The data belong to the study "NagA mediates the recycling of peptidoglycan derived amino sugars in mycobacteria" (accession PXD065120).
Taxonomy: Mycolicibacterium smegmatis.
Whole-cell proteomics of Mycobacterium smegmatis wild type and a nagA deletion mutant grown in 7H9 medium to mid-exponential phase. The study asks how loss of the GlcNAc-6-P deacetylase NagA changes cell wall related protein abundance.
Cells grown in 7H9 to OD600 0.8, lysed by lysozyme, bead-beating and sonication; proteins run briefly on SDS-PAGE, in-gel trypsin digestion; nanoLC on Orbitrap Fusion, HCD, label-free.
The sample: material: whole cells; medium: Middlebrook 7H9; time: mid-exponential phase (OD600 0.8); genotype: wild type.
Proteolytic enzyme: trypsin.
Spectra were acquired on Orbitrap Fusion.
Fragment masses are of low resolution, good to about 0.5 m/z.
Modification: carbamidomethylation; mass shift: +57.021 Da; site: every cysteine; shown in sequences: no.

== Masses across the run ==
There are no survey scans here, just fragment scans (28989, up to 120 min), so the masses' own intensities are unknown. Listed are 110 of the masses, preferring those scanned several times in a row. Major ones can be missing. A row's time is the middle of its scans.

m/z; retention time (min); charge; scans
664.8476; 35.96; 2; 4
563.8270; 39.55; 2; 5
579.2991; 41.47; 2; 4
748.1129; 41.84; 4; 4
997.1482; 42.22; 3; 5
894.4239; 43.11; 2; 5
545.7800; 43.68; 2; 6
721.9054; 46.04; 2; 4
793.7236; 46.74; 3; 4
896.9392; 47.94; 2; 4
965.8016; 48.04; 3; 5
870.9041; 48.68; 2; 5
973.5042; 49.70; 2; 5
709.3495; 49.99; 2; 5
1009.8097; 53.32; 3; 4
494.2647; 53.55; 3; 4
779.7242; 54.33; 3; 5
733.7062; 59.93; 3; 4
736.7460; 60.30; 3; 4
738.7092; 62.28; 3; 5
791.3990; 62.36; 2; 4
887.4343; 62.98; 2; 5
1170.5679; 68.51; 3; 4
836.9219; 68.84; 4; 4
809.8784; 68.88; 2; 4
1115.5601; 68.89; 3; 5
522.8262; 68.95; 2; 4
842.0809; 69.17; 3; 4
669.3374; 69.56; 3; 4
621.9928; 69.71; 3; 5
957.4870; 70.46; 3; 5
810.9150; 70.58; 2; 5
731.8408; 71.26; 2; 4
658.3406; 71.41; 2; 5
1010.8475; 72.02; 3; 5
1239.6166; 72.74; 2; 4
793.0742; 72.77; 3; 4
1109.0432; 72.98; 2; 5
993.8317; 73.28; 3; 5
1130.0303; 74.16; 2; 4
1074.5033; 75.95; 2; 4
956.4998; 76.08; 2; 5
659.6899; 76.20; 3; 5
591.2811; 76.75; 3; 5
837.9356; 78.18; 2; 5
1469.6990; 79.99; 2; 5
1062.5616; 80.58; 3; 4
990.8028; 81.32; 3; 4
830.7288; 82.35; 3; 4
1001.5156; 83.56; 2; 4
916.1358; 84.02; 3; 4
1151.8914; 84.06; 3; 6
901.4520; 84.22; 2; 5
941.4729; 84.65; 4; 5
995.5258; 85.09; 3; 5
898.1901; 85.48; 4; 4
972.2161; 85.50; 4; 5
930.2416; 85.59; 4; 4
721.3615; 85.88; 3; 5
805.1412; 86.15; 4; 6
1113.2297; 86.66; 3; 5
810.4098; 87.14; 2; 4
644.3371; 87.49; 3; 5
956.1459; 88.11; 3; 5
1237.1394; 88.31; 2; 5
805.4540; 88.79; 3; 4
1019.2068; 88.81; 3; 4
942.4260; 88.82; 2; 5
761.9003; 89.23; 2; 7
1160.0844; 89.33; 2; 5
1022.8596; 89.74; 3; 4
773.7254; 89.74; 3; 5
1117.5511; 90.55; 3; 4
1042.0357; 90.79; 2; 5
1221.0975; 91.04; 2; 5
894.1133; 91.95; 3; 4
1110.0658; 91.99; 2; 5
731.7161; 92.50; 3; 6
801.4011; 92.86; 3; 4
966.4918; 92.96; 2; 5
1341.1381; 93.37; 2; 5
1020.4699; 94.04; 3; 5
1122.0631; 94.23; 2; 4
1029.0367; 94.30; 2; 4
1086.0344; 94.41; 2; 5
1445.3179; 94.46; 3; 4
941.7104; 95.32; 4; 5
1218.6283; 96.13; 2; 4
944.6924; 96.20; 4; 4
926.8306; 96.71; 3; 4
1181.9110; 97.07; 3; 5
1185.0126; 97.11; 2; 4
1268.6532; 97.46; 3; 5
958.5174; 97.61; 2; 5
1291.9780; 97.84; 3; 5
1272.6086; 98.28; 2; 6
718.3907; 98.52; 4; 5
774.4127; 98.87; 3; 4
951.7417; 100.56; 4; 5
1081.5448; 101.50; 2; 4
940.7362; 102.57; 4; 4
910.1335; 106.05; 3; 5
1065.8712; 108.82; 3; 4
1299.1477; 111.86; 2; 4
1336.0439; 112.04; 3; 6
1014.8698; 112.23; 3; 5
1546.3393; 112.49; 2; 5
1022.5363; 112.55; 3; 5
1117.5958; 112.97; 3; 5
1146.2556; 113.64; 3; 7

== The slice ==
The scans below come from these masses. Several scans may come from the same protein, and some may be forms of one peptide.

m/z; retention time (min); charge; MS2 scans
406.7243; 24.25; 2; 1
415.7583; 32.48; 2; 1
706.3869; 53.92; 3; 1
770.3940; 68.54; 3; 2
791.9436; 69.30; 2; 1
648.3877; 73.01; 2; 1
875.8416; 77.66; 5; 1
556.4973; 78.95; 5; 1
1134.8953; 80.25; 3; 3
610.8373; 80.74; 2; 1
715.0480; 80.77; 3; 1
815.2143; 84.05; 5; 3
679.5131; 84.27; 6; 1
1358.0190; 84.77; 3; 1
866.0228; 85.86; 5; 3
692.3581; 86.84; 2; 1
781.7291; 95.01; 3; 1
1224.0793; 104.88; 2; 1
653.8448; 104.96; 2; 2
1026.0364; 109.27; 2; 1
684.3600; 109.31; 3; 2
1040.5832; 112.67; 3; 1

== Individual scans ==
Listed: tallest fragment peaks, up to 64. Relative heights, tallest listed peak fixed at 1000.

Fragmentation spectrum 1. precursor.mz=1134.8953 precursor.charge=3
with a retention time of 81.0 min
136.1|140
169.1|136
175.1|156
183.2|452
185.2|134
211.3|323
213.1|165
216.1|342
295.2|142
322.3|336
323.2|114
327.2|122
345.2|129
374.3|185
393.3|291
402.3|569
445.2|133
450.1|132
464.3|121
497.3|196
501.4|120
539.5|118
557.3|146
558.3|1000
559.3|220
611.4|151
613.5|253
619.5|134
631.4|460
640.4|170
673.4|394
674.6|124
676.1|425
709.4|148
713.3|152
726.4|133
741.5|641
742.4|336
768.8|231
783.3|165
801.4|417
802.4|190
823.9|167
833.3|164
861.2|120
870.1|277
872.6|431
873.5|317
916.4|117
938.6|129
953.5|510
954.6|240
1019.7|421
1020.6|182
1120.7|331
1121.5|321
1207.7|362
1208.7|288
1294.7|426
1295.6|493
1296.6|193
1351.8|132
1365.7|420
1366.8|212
Fragment matches:
mz,ion
558.3,y6
741.5,b7
402.3,y4
953.5,b9
872.6,y9 or b18-H2O++
1294.7,y13
676.1,b14++
1019.7,y10 or b20++
1365.7,y14
801.4,y8
673.4,y7
1207.7,y12
322.3,b3
742.4,b7 13C
1120.7,y11
393.3,b4
1208.7,y12 13C
870.1,y17++
613.5,b6
954.6,b9 13C
559.3,y6 13C
1366.8,y14 13C
802.4,y8 13C
640.4,b13++
823.9,b17-H2O++
833.3,b17++
175.1,y1
136.1,Y immonium
185.2,b2
345.2,y3
674.6,y7 13C
861.2,y17-H2O++
501.4,y5
Top candidate: AIHAGYQPDPATGAVNTPIYASSTFAQDGVGGLR, 99%
From: Cystathionine gamma-synthase (metB, I7GDT7)

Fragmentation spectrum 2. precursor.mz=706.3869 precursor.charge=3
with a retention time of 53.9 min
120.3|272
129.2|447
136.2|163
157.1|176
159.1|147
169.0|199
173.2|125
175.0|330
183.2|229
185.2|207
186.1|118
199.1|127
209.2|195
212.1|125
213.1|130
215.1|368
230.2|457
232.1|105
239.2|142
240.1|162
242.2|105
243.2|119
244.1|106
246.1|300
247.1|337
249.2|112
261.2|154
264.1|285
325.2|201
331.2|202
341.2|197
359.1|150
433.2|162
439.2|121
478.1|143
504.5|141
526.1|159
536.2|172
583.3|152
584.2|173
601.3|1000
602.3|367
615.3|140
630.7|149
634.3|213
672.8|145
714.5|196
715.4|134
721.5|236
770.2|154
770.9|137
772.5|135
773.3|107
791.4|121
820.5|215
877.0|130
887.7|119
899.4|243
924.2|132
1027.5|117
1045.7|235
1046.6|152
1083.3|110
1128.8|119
Fragment matches:
mz,ion
129.2,a2
175.0,y1
721.5,y12++
183.2,b4++
820.5,y14++
331.2,y2
157.1,b2
672.8,y11++ or b13++
478.1,b5
615.3,y10++
770.9,y13++
877.0,y15++
Top candidate: GVAHLVVPDEVQVIQSDRR, 99%
From: Thiamine pyrophosphate enzyme-like TPP binding protein (MSMEI_5442, I7FSS5)

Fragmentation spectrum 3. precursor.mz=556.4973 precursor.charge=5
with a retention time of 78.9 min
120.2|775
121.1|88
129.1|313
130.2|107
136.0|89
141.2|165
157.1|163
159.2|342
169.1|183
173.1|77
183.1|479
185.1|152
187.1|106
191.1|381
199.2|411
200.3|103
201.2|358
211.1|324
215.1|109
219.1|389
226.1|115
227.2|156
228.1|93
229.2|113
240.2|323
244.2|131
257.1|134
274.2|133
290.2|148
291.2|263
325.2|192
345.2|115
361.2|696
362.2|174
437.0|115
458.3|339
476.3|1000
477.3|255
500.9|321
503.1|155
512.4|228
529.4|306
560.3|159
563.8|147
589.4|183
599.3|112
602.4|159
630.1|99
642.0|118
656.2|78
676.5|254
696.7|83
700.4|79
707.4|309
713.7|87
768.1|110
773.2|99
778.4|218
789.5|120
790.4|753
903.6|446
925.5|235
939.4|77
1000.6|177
Fragment matches:
mz,ion
476.3,y4
120.2,F immonium
361.2,y3
199.2,a2
159.2,W immonium
477.3,y4 13C
589.4,y5
362.2,y3 13C
157.1,y1-H2O
227.2,b2
257.1,y2-NH3
274.2,y2
789.5,a7
599.3,b10++
768.1,b13++
656.2,b11++
Top candidate: LIDKVFTHWGISHTPAALSDLDSVR, 90%
From: Cystathionine gamma-synthase (metB, I7GDT7)

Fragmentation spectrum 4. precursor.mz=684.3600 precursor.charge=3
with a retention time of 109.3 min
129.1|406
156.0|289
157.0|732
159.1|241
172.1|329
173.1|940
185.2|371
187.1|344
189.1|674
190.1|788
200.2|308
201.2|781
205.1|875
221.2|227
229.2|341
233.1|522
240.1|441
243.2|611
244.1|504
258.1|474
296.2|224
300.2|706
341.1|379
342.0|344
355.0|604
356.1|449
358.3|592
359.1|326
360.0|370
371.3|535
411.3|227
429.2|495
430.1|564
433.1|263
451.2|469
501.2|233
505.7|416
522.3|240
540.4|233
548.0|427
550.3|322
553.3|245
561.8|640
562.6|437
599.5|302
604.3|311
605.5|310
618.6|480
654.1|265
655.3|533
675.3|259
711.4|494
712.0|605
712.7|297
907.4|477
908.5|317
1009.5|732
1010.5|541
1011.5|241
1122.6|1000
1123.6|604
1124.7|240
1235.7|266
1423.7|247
Fragment matches:
mz,ion
1122.6,b11
173.1,a2
201.2,b2
1009.5,b10
300.2,b3
189.1,y2
561.8,b11++
1123.6,b11 13C
1010.5,b10 13C
711.4,b14++
618.6,b12++
505.7,b10++
599.5,b6
1235.7,b12
654.1,b13++
553.3,b11-H2O++ or b11-NH3++
Top candidate: LSVGIEHSADLLADLEQALG, 90%
From: Cystathionine gamma-synthase (metB, I7GDT7)

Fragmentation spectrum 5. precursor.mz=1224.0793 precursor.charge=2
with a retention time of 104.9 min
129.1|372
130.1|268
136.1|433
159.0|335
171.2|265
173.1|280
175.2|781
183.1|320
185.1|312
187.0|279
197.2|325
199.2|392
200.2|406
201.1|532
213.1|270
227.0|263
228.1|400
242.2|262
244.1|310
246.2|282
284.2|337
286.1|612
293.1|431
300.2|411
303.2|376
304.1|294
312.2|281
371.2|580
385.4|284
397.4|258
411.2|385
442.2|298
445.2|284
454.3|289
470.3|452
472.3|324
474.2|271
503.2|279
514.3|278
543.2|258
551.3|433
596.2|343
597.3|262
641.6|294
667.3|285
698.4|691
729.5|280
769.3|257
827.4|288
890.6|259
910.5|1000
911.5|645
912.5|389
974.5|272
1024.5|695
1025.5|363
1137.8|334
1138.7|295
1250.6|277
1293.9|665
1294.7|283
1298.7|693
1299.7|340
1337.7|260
Fragment matches:
mz,ion
910.5,y8
175.2,y1
1024.5,y9
698.4,y6
911.5,y8 13C
286.1,b3-H2O
136.1,Y immonium
551.3,y5
228.1,y2-H2O
1025.5,y9 13C
596.2,b5
159.0,W immonium
1137.8,y10
1138.7,y10 13C
304.1,b3
667.3,a6
246.2,y2
1250.6,y11
1337.7,y12
Top candidate: SSEYEVWQTSLLNPDFAAYAR, 99%
From: Thiamine pyrophosphate enzyme-like TPP binding protein (MSMEI_5442, I7FSS5)

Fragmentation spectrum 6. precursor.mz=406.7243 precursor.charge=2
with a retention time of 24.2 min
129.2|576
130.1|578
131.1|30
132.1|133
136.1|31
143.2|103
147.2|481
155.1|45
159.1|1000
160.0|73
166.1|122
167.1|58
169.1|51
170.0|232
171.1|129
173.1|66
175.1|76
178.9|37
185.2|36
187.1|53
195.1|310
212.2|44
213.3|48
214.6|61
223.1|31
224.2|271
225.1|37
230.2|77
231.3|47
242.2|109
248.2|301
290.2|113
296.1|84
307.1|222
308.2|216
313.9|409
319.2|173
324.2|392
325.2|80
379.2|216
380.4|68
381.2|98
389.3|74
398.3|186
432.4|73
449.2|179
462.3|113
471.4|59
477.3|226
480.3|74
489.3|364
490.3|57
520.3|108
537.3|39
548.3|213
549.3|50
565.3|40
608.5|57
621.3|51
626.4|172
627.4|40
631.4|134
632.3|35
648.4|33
Fragment matches:
mz,ion
130.1,y1-NH3
129.2,y1-H2O
147.2,y1
313.9,y6++
324.2,b2
489.3,y5
248.2,y2
319.2,y3
626.4,y6
381.2,b3
296.1,a2
230.2,y2-H2O
432.4,y4
471.4,y5-H2O
608.5,y6-H2O
490.3,y5 13C
627.4,y6 13C
565.3,b5
648.4,b6-H2O
Top candidate: WHGLATK, 99%
From: Cystathionine gamma-synthase (metB, I7GDT7)

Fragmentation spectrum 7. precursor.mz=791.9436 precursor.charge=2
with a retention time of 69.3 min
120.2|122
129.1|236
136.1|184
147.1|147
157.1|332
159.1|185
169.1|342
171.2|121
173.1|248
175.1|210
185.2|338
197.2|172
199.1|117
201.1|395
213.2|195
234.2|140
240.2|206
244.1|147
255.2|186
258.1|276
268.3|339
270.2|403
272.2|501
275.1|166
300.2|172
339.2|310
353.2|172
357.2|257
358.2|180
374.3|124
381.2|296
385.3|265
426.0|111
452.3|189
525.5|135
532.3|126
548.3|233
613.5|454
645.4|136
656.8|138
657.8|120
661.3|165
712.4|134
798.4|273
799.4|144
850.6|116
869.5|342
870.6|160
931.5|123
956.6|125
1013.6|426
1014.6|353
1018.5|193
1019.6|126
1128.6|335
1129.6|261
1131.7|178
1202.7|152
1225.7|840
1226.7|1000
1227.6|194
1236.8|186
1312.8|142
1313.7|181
Fragment matches:
mz,ion
169.1,b2
268.3,b3
381.2,b4
258.1,y3-NH3
357.2,y4-NH3
129.1,y1-H2O
240.2,a3
1018.5,y11
452.3,b5
1131.7,y12
353.2,a4
275.1,y3
661.3,y7
1202.7,y13
147.1,y1
1019.6,y11 13C
532.3,y6
374.3,y4
931.5,y10
Top candidate: APVLALSGNVESAVAGK, 99%
From: Thiamine pyrophosphate enzyme-like TPP binding protein (MSMEI_5442, I7FSS5)

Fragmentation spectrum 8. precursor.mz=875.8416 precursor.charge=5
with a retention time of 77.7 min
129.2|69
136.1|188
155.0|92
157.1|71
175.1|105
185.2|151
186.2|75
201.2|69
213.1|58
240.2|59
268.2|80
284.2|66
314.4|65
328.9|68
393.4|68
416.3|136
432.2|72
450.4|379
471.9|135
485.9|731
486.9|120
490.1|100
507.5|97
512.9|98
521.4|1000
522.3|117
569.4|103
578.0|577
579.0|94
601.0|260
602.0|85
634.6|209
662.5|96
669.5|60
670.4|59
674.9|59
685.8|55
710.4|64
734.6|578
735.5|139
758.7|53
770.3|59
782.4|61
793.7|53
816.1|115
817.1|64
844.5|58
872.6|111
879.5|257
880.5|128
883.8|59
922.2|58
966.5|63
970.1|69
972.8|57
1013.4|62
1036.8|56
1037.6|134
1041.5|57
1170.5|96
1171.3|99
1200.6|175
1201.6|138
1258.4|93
Fragment matches:
mz,ion
521.4,b9++
485.9,b8++
734.6,b13++ or y14++
578.0,b10++
450.4,b7++
601.0,y11++
879.5,y8
634.6,b11++
136.1,Y immonium
1200.6,y11
1201.6,y11 13C
416.3,y4
880.5,y8 13C
816.1,y15++
175.1,y1
569.4,b4
1170.5,y22++
1258.4,b23-H2O++ or y24-H2O++
432.2,b3
157.1,y1-H2O
393.4,b6++
782.4,y7
1041.5,b9
Top candidate: M[Oxidation]RQHSENAALIAEFLDGHPAVQTVLYPGLPSHPNHDVAAR, 99%
From: Cystathionine gamma-synthase (metB, I7GDT7)

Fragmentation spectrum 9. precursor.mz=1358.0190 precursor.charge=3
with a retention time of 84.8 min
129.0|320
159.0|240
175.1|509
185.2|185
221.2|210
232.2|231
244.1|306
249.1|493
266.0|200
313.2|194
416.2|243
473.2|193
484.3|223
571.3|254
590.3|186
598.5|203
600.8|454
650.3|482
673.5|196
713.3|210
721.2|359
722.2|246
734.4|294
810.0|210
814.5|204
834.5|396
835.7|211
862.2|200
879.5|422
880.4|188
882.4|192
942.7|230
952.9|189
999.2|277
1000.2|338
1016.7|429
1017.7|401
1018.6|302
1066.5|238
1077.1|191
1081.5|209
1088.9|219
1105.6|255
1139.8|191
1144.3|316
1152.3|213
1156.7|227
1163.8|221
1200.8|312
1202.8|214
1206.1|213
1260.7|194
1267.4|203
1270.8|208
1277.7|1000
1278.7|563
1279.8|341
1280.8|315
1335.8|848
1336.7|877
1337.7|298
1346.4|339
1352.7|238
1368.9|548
Compared with scan 8, the neutral mass is about 303.14 Da lighter. The peaks in common include scan 8's y1, y4, y8, y11 and y11++.
Fragment matches:
mz,ion
175.1,y1
600.8,y11++
1016.7,y9
879.5,y8
1200.8,y11
416.2,y4
713.3,b13++
1267.4,y24++
1077.1,y20-H2O++
880.4,y8 13C
Top candidate: QHSENAALIAEFLDGHPAVQTVLYPGLPSHPNHDVAAR, 90%
From: Cystathionine gamma-synthase (metB, I7GDT7)

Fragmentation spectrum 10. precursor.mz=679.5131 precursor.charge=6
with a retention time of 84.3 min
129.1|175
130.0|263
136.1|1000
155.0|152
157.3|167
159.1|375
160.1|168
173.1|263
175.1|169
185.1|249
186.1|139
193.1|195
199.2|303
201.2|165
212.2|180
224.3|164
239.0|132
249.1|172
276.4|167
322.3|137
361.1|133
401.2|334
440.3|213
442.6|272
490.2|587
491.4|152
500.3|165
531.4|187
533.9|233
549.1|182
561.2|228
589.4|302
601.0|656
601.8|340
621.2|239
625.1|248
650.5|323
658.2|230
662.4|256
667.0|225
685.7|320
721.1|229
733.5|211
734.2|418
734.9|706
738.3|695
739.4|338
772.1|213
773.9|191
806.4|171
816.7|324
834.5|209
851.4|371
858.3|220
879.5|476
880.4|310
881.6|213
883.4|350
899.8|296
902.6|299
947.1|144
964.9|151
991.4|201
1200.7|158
The same neutral mass as scan 9, at another charge and at about the same time. The peaks in common include that scan's y1, y8, y11 and y11++.
Fragment matches:
mz,ion
136.1,Y immonium
738.3,b7
601.0,y11++
879.5,y8
159.1,y3++
851.4,b8
883.4,y25+++
739.4,b7 13C
880.4,y8 13C
440.3,y8++
531.4,y5
249.1,b2-NH3
175.1,y1
1200.7,y11
Top candidate: QHSENAALIAEFLDGHPAVQTVLYPGLPSHPNHDVAAR, 90%
From: Cystathionine gamma-synthase (metB, I7GDT7)

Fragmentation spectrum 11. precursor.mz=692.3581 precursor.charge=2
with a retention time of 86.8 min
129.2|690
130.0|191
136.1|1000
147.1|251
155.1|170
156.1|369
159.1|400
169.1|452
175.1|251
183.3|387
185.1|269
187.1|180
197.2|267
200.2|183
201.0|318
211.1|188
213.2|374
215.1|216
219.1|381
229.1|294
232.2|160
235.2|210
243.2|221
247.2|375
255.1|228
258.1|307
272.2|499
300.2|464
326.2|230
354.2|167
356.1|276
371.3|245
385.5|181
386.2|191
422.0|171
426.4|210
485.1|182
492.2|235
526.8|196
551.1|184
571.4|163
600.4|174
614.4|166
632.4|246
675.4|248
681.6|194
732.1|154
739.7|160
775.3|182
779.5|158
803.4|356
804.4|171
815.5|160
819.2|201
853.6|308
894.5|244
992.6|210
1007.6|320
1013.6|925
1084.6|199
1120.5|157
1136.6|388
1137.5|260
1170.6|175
Fragment matches:
mz,ion
1013.6,y9
272.2,a2
300.2,b2
803.4,y7
1007.6,b9
229.1,y2-NH3
175.1,y1
371.3,b3
492.2,y4
1084.6,y10
804.4,y7 13C
1120.5,b10-H2O
Top candidate: WLAPLPVDDMAR, 99%
From: Transketolase, central region (MSMEG_2467, A0QV69)

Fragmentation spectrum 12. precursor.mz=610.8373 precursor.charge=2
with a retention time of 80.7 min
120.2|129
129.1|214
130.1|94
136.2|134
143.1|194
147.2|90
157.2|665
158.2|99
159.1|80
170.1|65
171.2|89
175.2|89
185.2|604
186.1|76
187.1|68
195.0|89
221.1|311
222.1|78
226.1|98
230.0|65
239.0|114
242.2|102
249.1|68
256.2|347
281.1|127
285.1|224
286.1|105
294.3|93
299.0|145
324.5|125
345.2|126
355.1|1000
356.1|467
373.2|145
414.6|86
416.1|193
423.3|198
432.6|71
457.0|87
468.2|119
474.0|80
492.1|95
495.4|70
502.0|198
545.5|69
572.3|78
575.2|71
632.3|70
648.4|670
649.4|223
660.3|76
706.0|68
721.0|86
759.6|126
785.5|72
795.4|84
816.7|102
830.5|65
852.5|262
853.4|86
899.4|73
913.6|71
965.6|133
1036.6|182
Fragment matches:
mz,ion
648.4,y6
157.2,a2
185.2,b2
256.2,b3
852.5,y8
649.4,y6 13C
129.1,y1-H2O
423.3,y3
1036.6,y10
965.6,y9
120.2,F immonium
147.2,y1
853.4,y8 13C
795.4,y7
545.5,a6
Top candidate: AIALGFPGAFEK, 99%
From: Phosphoribosylglycinamide formyltransferase (MSMEG_2361, A0QUW6)

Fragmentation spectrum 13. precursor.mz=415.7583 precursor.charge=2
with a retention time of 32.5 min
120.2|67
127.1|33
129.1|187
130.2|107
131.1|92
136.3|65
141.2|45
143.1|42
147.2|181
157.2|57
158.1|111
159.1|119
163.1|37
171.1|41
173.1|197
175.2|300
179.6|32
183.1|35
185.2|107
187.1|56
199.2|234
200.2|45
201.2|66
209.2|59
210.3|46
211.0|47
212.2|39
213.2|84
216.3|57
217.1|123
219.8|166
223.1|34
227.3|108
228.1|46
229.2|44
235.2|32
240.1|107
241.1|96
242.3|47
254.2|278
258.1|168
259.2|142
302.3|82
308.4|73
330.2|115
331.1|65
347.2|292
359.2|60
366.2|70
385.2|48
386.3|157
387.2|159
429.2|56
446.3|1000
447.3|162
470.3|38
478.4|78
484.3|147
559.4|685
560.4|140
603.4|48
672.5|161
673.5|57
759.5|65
Fragment matches:
mz,ion
446.3,y4
559.4,y5
175.2,y1
347.2,y3
254.2,b3-H2O
258.1,y2-H2O
447.3,y4 13C
672.5,y6
484.3,b5
560.4,y5 13C
159.1,b2
330.2,y3-NH3
158.1,y1-NH3
759.5,y7
157.2,y1-H2O
673.5,y6 13C
429.2,y4-NH3
385.2,b4
141.2,b2-H2O
Top candidate: ASLIVATR, 99%
From: Hydrolase (MSMEG_2669, A0QVR8)

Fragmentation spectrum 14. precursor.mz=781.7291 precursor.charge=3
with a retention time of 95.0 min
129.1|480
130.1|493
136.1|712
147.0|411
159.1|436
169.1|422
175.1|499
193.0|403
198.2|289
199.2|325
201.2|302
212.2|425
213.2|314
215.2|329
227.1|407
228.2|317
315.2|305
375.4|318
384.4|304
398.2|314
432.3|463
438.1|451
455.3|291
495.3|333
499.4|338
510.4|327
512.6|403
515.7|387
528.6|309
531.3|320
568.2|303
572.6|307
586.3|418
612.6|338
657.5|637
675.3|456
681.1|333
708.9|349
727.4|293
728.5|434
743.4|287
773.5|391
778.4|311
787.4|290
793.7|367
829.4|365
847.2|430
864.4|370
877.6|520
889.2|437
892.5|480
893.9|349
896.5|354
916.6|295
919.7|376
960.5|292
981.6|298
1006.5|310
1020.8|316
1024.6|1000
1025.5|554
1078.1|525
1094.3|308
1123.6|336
Fragment matches:
mz,ion
1024.6,y8
1025.5,y8 13C
877.6,y7
892.5,b8
129.1,y1-H2O
432.3,y3
675.3,y5
159.1,W immonium
147.0,y1
1123.6,y9
778.4,b7
568.2,b5
Top candidate: IPNWGPINLNTVFSDQDERK, 98%
From: Hydrolase (MSMEG_2669, A0QVR8)

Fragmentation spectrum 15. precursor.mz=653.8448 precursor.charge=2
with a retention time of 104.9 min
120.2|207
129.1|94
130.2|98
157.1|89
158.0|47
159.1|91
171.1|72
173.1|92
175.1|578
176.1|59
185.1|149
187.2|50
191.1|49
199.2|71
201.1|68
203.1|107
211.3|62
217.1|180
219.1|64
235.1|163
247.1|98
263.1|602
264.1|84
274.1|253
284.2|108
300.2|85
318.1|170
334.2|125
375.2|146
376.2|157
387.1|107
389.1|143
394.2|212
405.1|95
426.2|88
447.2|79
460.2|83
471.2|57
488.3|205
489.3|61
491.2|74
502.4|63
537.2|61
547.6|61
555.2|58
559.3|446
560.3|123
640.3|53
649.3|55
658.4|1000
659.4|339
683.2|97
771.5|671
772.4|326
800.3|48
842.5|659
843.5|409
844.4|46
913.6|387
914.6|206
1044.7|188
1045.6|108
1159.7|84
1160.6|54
Fragment matches:
mz,ion
658.4,y6
771.5,y7
842.5,y8
263.1,b2
175.1,y1
559.3,y5
843.5,y8 13C
913.6,y9
659.4,y6 13C
772.4,y7 13C
394.2,b3
914.6,y9 13C
488.3,y4
1044.7,y10
235.1,a2
376.2,b3-H2O
375.2,y3
560.3,y5 13C
1045.6,y10 13C
157.1,y1-H2O
1159.7,y11
447.2,b4-H2O
489.3,y4 13C
471.2,y4-NH3
649.3,b6
1160.6,y11 13C
640.3,y6-H2O
Top candidate: FDMAAIVALAER, 99%
From: Thiamine pyrophosphate enzyme-like TPP binding protein (MSMEI_5442, I7FSS5)

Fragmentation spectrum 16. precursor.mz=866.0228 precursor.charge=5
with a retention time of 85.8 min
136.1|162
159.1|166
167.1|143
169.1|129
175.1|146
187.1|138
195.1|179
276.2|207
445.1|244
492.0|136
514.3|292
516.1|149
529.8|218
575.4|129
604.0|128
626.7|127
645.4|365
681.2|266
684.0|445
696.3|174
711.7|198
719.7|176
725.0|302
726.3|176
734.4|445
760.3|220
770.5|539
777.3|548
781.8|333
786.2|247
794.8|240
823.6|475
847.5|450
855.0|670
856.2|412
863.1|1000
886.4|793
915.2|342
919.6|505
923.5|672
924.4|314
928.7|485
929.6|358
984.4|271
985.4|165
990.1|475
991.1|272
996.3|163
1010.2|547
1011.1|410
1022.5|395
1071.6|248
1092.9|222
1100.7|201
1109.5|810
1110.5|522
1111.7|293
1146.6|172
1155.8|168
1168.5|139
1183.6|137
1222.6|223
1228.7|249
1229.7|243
Fragment matches:
mz,ion
1109.5,y10
886.4,b25+++
923.5,y8
855.0,b16++
1010.2,b18++
770.5,y22+++
1110.5,y10 13C
928.7,b17++
990.1,b28+++
1022.5,y9
645.4,y6
924.4,y8 13C
514.3,b4
1228.7,b12
1071.6,a11
445.1,y4
1229.7,b12 13C
1222.6,y11
760.3,y7
136.1,Y immonium
516.1,y5
175.1,y1
Top candidate: RLEDALSGASVEHTIEFYPAGHGFAVPDHLSVYDEAAAQR, 98%
From: Hydrolase (MSMEG_2669, A0QVR8)

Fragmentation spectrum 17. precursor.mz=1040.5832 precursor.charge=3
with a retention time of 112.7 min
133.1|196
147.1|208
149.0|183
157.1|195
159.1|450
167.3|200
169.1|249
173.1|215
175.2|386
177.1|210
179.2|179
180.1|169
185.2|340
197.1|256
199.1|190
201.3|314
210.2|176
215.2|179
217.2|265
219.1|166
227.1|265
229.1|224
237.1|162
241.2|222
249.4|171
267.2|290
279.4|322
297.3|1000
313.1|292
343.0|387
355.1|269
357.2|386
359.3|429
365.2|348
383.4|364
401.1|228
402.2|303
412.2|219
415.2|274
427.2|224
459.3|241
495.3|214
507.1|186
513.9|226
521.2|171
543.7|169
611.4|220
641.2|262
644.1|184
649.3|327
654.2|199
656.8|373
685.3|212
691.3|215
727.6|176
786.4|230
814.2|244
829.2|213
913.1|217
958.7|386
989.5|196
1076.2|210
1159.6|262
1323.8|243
Fragment matches:
mz,ion
159.1,W immonium
649.3,y7
227.1,b2
641.2,b5
1159.6,y12
229.1,y2-NH3
495.3,y10++
147.1,y1
989.5,y10
199.1,a2
Top candidate: LIWVETPTNPLLNVADIAGIVQIASSTGVK, 60%
From: Cystathionine gamma-synthase (metB, I7GDT7), if the peptide is right

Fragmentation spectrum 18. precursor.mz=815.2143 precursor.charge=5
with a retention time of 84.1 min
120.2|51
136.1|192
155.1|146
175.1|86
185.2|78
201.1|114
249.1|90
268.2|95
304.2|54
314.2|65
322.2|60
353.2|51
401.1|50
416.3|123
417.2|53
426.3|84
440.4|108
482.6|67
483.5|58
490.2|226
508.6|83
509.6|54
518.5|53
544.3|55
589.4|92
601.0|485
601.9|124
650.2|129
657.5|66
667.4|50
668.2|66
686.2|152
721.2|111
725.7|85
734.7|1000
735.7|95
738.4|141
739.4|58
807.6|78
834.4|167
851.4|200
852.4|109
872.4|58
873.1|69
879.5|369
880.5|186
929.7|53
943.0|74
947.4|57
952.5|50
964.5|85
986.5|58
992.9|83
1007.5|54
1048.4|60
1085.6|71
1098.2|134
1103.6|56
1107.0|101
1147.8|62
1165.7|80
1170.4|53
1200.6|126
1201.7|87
Same neutral mass as scan 9, at another charge. The peaks in common include scan 9's y1, y4, y8, y11 and y11++.
Fragment matches:
mz,ion
734.7,y14++
601.0,y11++
879.5,y8
851.4,b8
136.1,Y immonium
880.5,y8 13C
834.4,b8-NH3
686.2,y13++
738.4,b7
650.2,b6-NH3 or y6-H2O
1200.6,y11
416.3,y4
721.2,b7-NH3
852.4,b8 13C
440.4,y8++
249.1,b2-NH3
1201.7,y11 13C
175.1,y1
964.5,b9
426.3,b8++
1085.6,y10-H2O
657.5,y12++
668.2,y6
872.4,y16++
739.4,b7 13C
947.4,b9-NH3
1103.6,y10
518.5,b10++
1170.4,y22++
120.2,F immonium
353.2,b3
667.4,b6
Top candidate: QHSENAALIAEFLDGHPAVQTVLYPGLPSHPNHDVAAR, 99%
From: Cystathionine gamma-synthase (metB, I7GDT7)

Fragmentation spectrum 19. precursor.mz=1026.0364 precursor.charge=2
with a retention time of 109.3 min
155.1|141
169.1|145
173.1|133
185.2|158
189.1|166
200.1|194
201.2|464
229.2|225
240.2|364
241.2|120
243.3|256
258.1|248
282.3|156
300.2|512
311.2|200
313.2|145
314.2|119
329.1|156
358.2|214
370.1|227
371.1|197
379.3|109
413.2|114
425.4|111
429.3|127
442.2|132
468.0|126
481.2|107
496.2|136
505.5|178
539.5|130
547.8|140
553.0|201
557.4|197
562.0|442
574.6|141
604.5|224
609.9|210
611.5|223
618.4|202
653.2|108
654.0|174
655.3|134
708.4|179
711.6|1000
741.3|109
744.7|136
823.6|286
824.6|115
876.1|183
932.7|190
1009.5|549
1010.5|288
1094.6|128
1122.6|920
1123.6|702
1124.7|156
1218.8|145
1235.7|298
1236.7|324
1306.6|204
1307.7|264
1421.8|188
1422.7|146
Same neutral mass as scan 4, in a different charge state and at about the same time. Shared peaks include scan 4's b3, b10, b11, b11++, b12, b13++, b14++ and y2.
Fragment matches:
mz,ion
711.6,b14++
1122.6,b11
1123.6,b11 13C
1009.5,b10
300.2,b3
201.2,b2
562.0,b11++
1235.7,b12
1010.5,b10 13C
823.6,b8
370.1,y4-H2O
1306.6,b13
1421.8,b14
708.4,a7
654.0,b13++
189.1,y2
282.3,b3-H2O
329.1,a4
1422.7,b14 13C
173.1,a2
442.2,a5
824.6,b8 13C
Top candidate: LSVGIEHSADLLADLEQALG, 90%
From: Cystathionine gamma-synthase (metB, I7GDT7)

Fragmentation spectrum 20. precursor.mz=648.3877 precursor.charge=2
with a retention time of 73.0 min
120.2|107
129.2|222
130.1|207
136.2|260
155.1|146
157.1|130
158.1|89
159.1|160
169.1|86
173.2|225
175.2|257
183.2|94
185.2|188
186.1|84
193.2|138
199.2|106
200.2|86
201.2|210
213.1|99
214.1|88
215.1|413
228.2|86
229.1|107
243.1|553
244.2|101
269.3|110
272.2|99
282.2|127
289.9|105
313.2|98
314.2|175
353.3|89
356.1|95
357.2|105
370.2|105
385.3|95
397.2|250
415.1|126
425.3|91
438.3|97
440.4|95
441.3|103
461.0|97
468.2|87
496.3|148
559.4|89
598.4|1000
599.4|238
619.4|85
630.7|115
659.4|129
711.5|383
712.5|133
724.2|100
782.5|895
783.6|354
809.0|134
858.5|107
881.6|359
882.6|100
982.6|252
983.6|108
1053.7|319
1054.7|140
Fragment matches:
mz,ion
598.4,y6
782.5,y8
243.1,b2
215.1,a2
711.5,y7
881.6,y9
783.6,y8 13C
1053.7,y11
175.2,y1
982.6,y10
397.2,b4-H2O
599.4,y6 13C
314.2,b3
496.3,b5-H2O
1054.7,y11 13C
712.5,y7 13C
415.1,b4
983.6,y10 13C
229.1,y2-NH3
882.6,y9 13C
228.2,y2-H2O
Top candidate: LEATVALPALAAR, 99%
From: Steroid C26-monooxygenase (MSMEG_6312, A0R5U2)

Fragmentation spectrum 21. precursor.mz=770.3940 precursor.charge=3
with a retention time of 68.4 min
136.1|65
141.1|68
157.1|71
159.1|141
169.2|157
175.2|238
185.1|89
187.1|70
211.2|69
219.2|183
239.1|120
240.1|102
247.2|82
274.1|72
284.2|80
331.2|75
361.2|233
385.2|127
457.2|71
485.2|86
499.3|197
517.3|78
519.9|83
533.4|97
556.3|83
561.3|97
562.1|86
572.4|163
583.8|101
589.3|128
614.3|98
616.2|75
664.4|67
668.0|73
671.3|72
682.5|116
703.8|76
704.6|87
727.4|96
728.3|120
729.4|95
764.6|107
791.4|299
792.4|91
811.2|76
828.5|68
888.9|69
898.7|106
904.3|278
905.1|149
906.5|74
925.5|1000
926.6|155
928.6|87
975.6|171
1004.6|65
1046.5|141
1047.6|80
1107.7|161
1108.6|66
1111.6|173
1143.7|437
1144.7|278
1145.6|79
Against scan 3, the neutral mass is about 469.29 Da lighter. Shared peaks include scan 3's y2, y3 and y5. Moved by the same mass, divided by the ion's charge: that scan's b13++ to 533.4 (b9++ here).
Fragment matches:
mz,ion
1143.7,y11
791.4,y7
1144.7,y11 13C
175.2,y1
361.2,y3
219.2,a2
975.6,y9
572.4,y11++ or y5-NH3
159.1,W immonium
1046.5,y10
589.3,y5
728.3,b6
682.5,y13-H2O++ or y19-H2O+++
764.6,prec-H2O+++
583.8,b10++
533.4,b9++
792.4,y7 13C
928.6,b8
485.2,b4
247.2,b2
331.2,b3-NH3
668.0,b12++
274.1,y2
671.3,b5
457.2,a4
157.1,y1-H2O
Top candidate: VFTHWGISHTPAALSDLDSVR, 99%
From: Cystathionine gamma-synthase (metB, I7GDT7)

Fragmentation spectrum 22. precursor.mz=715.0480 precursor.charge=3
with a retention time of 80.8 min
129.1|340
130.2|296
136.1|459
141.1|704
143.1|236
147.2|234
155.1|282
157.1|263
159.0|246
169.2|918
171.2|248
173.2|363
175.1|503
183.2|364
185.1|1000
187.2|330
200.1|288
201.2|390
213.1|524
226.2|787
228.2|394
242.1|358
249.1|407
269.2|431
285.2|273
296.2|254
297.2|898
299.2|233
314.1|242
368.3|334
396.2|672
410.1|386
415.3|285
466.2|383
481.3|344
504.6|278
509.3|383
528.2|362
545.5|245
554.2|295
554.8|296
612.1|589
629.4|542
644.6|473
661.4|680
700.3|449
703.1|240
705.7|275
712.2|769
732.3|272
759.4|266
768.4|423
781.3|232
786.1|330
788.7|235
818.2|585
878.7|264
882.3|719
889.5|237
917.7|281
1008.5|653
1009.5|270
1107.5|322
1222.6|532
Fragment matches:
mz,ion
185.1,a2
712.2,y13++
661.4,y12++
1008.5,y9
612.1,y11++ or y18+++
818.2,y15++
629.4,y5
1222.6,y11
213.1,b2
175.1,y1
644.6,y19+++
136.1,Y immonium
700.3,y6
768.4,y14++
466.2,y4
509.3,b6
1107.5,y10
554.2,y10++
917.7,y18++
1009.5,y9 13C
759.4,y14-H2O++
157.1,y1-H2O
Top candidate: LVPAGAVLTVDVGNHAYSFGR, 99%
From: Thiamine pyrophosphate enzyme-like TPP binding protein (MSMEI_5442, I7FSS5)

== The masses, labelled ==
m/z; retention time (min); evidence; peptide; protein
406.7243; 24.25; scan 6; WHGLATK; metB
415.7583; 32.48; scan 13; ASLIVATR; Hydrolase (A0QVR8)
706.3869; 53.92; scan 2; GVAHLVVPDEVQVIQSDRR; Thiamine pyrophosphate enzyme-like TPP binding protein (I7FSS5)
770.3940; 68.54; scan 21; VFTHWGISHTPAALSDLDSVR; metB
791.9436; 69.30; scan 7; APVLALSGNVESAVAGK; Thiamine pyrophosphate enzyme-like TPP binding protein (I7FSS5)
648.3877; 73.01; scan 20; LEATVALPALAAR; Steroid C26-monooxygenase (A0R5U2)
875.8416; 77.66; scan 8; M[Oxidation]RQHSENAALIAEFLDGHPAVQTVLYPGLPSHPNHDVAAR; metB
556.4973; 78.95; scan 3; LIDKVFTHWGISHTPAALSDLDSVR; metB
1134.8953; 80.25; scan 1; AIHAGYQPDPATGAVNTPIYASSTFAQDGVGGLR; metB
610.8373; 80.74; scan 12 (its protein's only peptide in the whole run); AIALGFPGAFEK; Phosphoribosylglycinamide formyltransferase (A0QUW6) (rests on one peptide)
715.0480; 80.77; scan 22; LVPAGAVLTVDVGNHAYSFGR; Thiamine pyrophosphate enzyme-like TPP binding protein (I7FSS5)
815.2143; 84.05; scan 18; QHSENAALIAEFLDGHPAVQTVLYPGLPSHPNHDVAAR; metB
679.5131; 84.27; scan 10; QHSENAALIAEFLDGHPAVQTVLYPGLPSHPNHDVAAR; metB
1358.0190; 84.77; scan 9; QHSENAALIAEFLDGHPAVQTVLYPGLPSHPNHDVAAR; metB
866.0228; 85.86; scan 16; RLEDALSGASVEHTIEFYPAGHGFAVPDHLSVYDEAAAQR; Hydrolase (A0QVR8)
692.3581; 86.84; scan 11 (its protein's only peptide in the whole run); WLAPLPVDDMAR; Transketolase, central region (A0QV69) (rests on one peptide)
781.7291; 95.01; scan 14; IPNWGPINLNTVFSDQDERK; Hydrolase (A0QVR8)
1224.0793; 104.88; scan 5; SSEYEVWQTSLLNPDFAAYAR; Thiamine pyrophosphate enzyme-like TPP binding protein (I7FSS5)
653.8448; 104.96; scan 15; FDMAAIVALAER; Thiamine pyrophosphate enzyme-like TPP binding protein (I7FSS5)
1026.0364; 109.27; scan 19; LSVGIEHSADLLADLEQALG; metB
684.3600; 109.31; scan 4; LSVGIEHSADLLADLEQALG; metB
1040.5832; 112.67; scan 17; LIWVETPTNPLLNVADIAGIVQIASSTGVK (uncertain); metB, if the peptide is right

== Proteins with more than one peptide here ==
- Scans 1, 3, 4, 6, 8, 9, 10, 18, 19 and 21: 7 peptides of Cystathionine gamma-synthase (metB, I7GDT7). These scans cover residues 7-47, 113-137, 258-297 and 365-384 of its 384 residues. Scan 17 may belong here too.
- Scans 2, 5, 7, 15 and 22: 5 peptides of Thiamine pyrophosphate enzyme-like TPP binding protein (MSMEI_5442, I7FSS5). These scans cover residues 210-226, 270-288, 331-342, 488-508 and 591-611 of its 651 residues.
- Scans 13, 14 and 16: 3 peptides of Hydrolase (MSMEG_2669, A0QVR8). These scans cover residues 67-86, 133-140 and 194-233 of its 249 residues.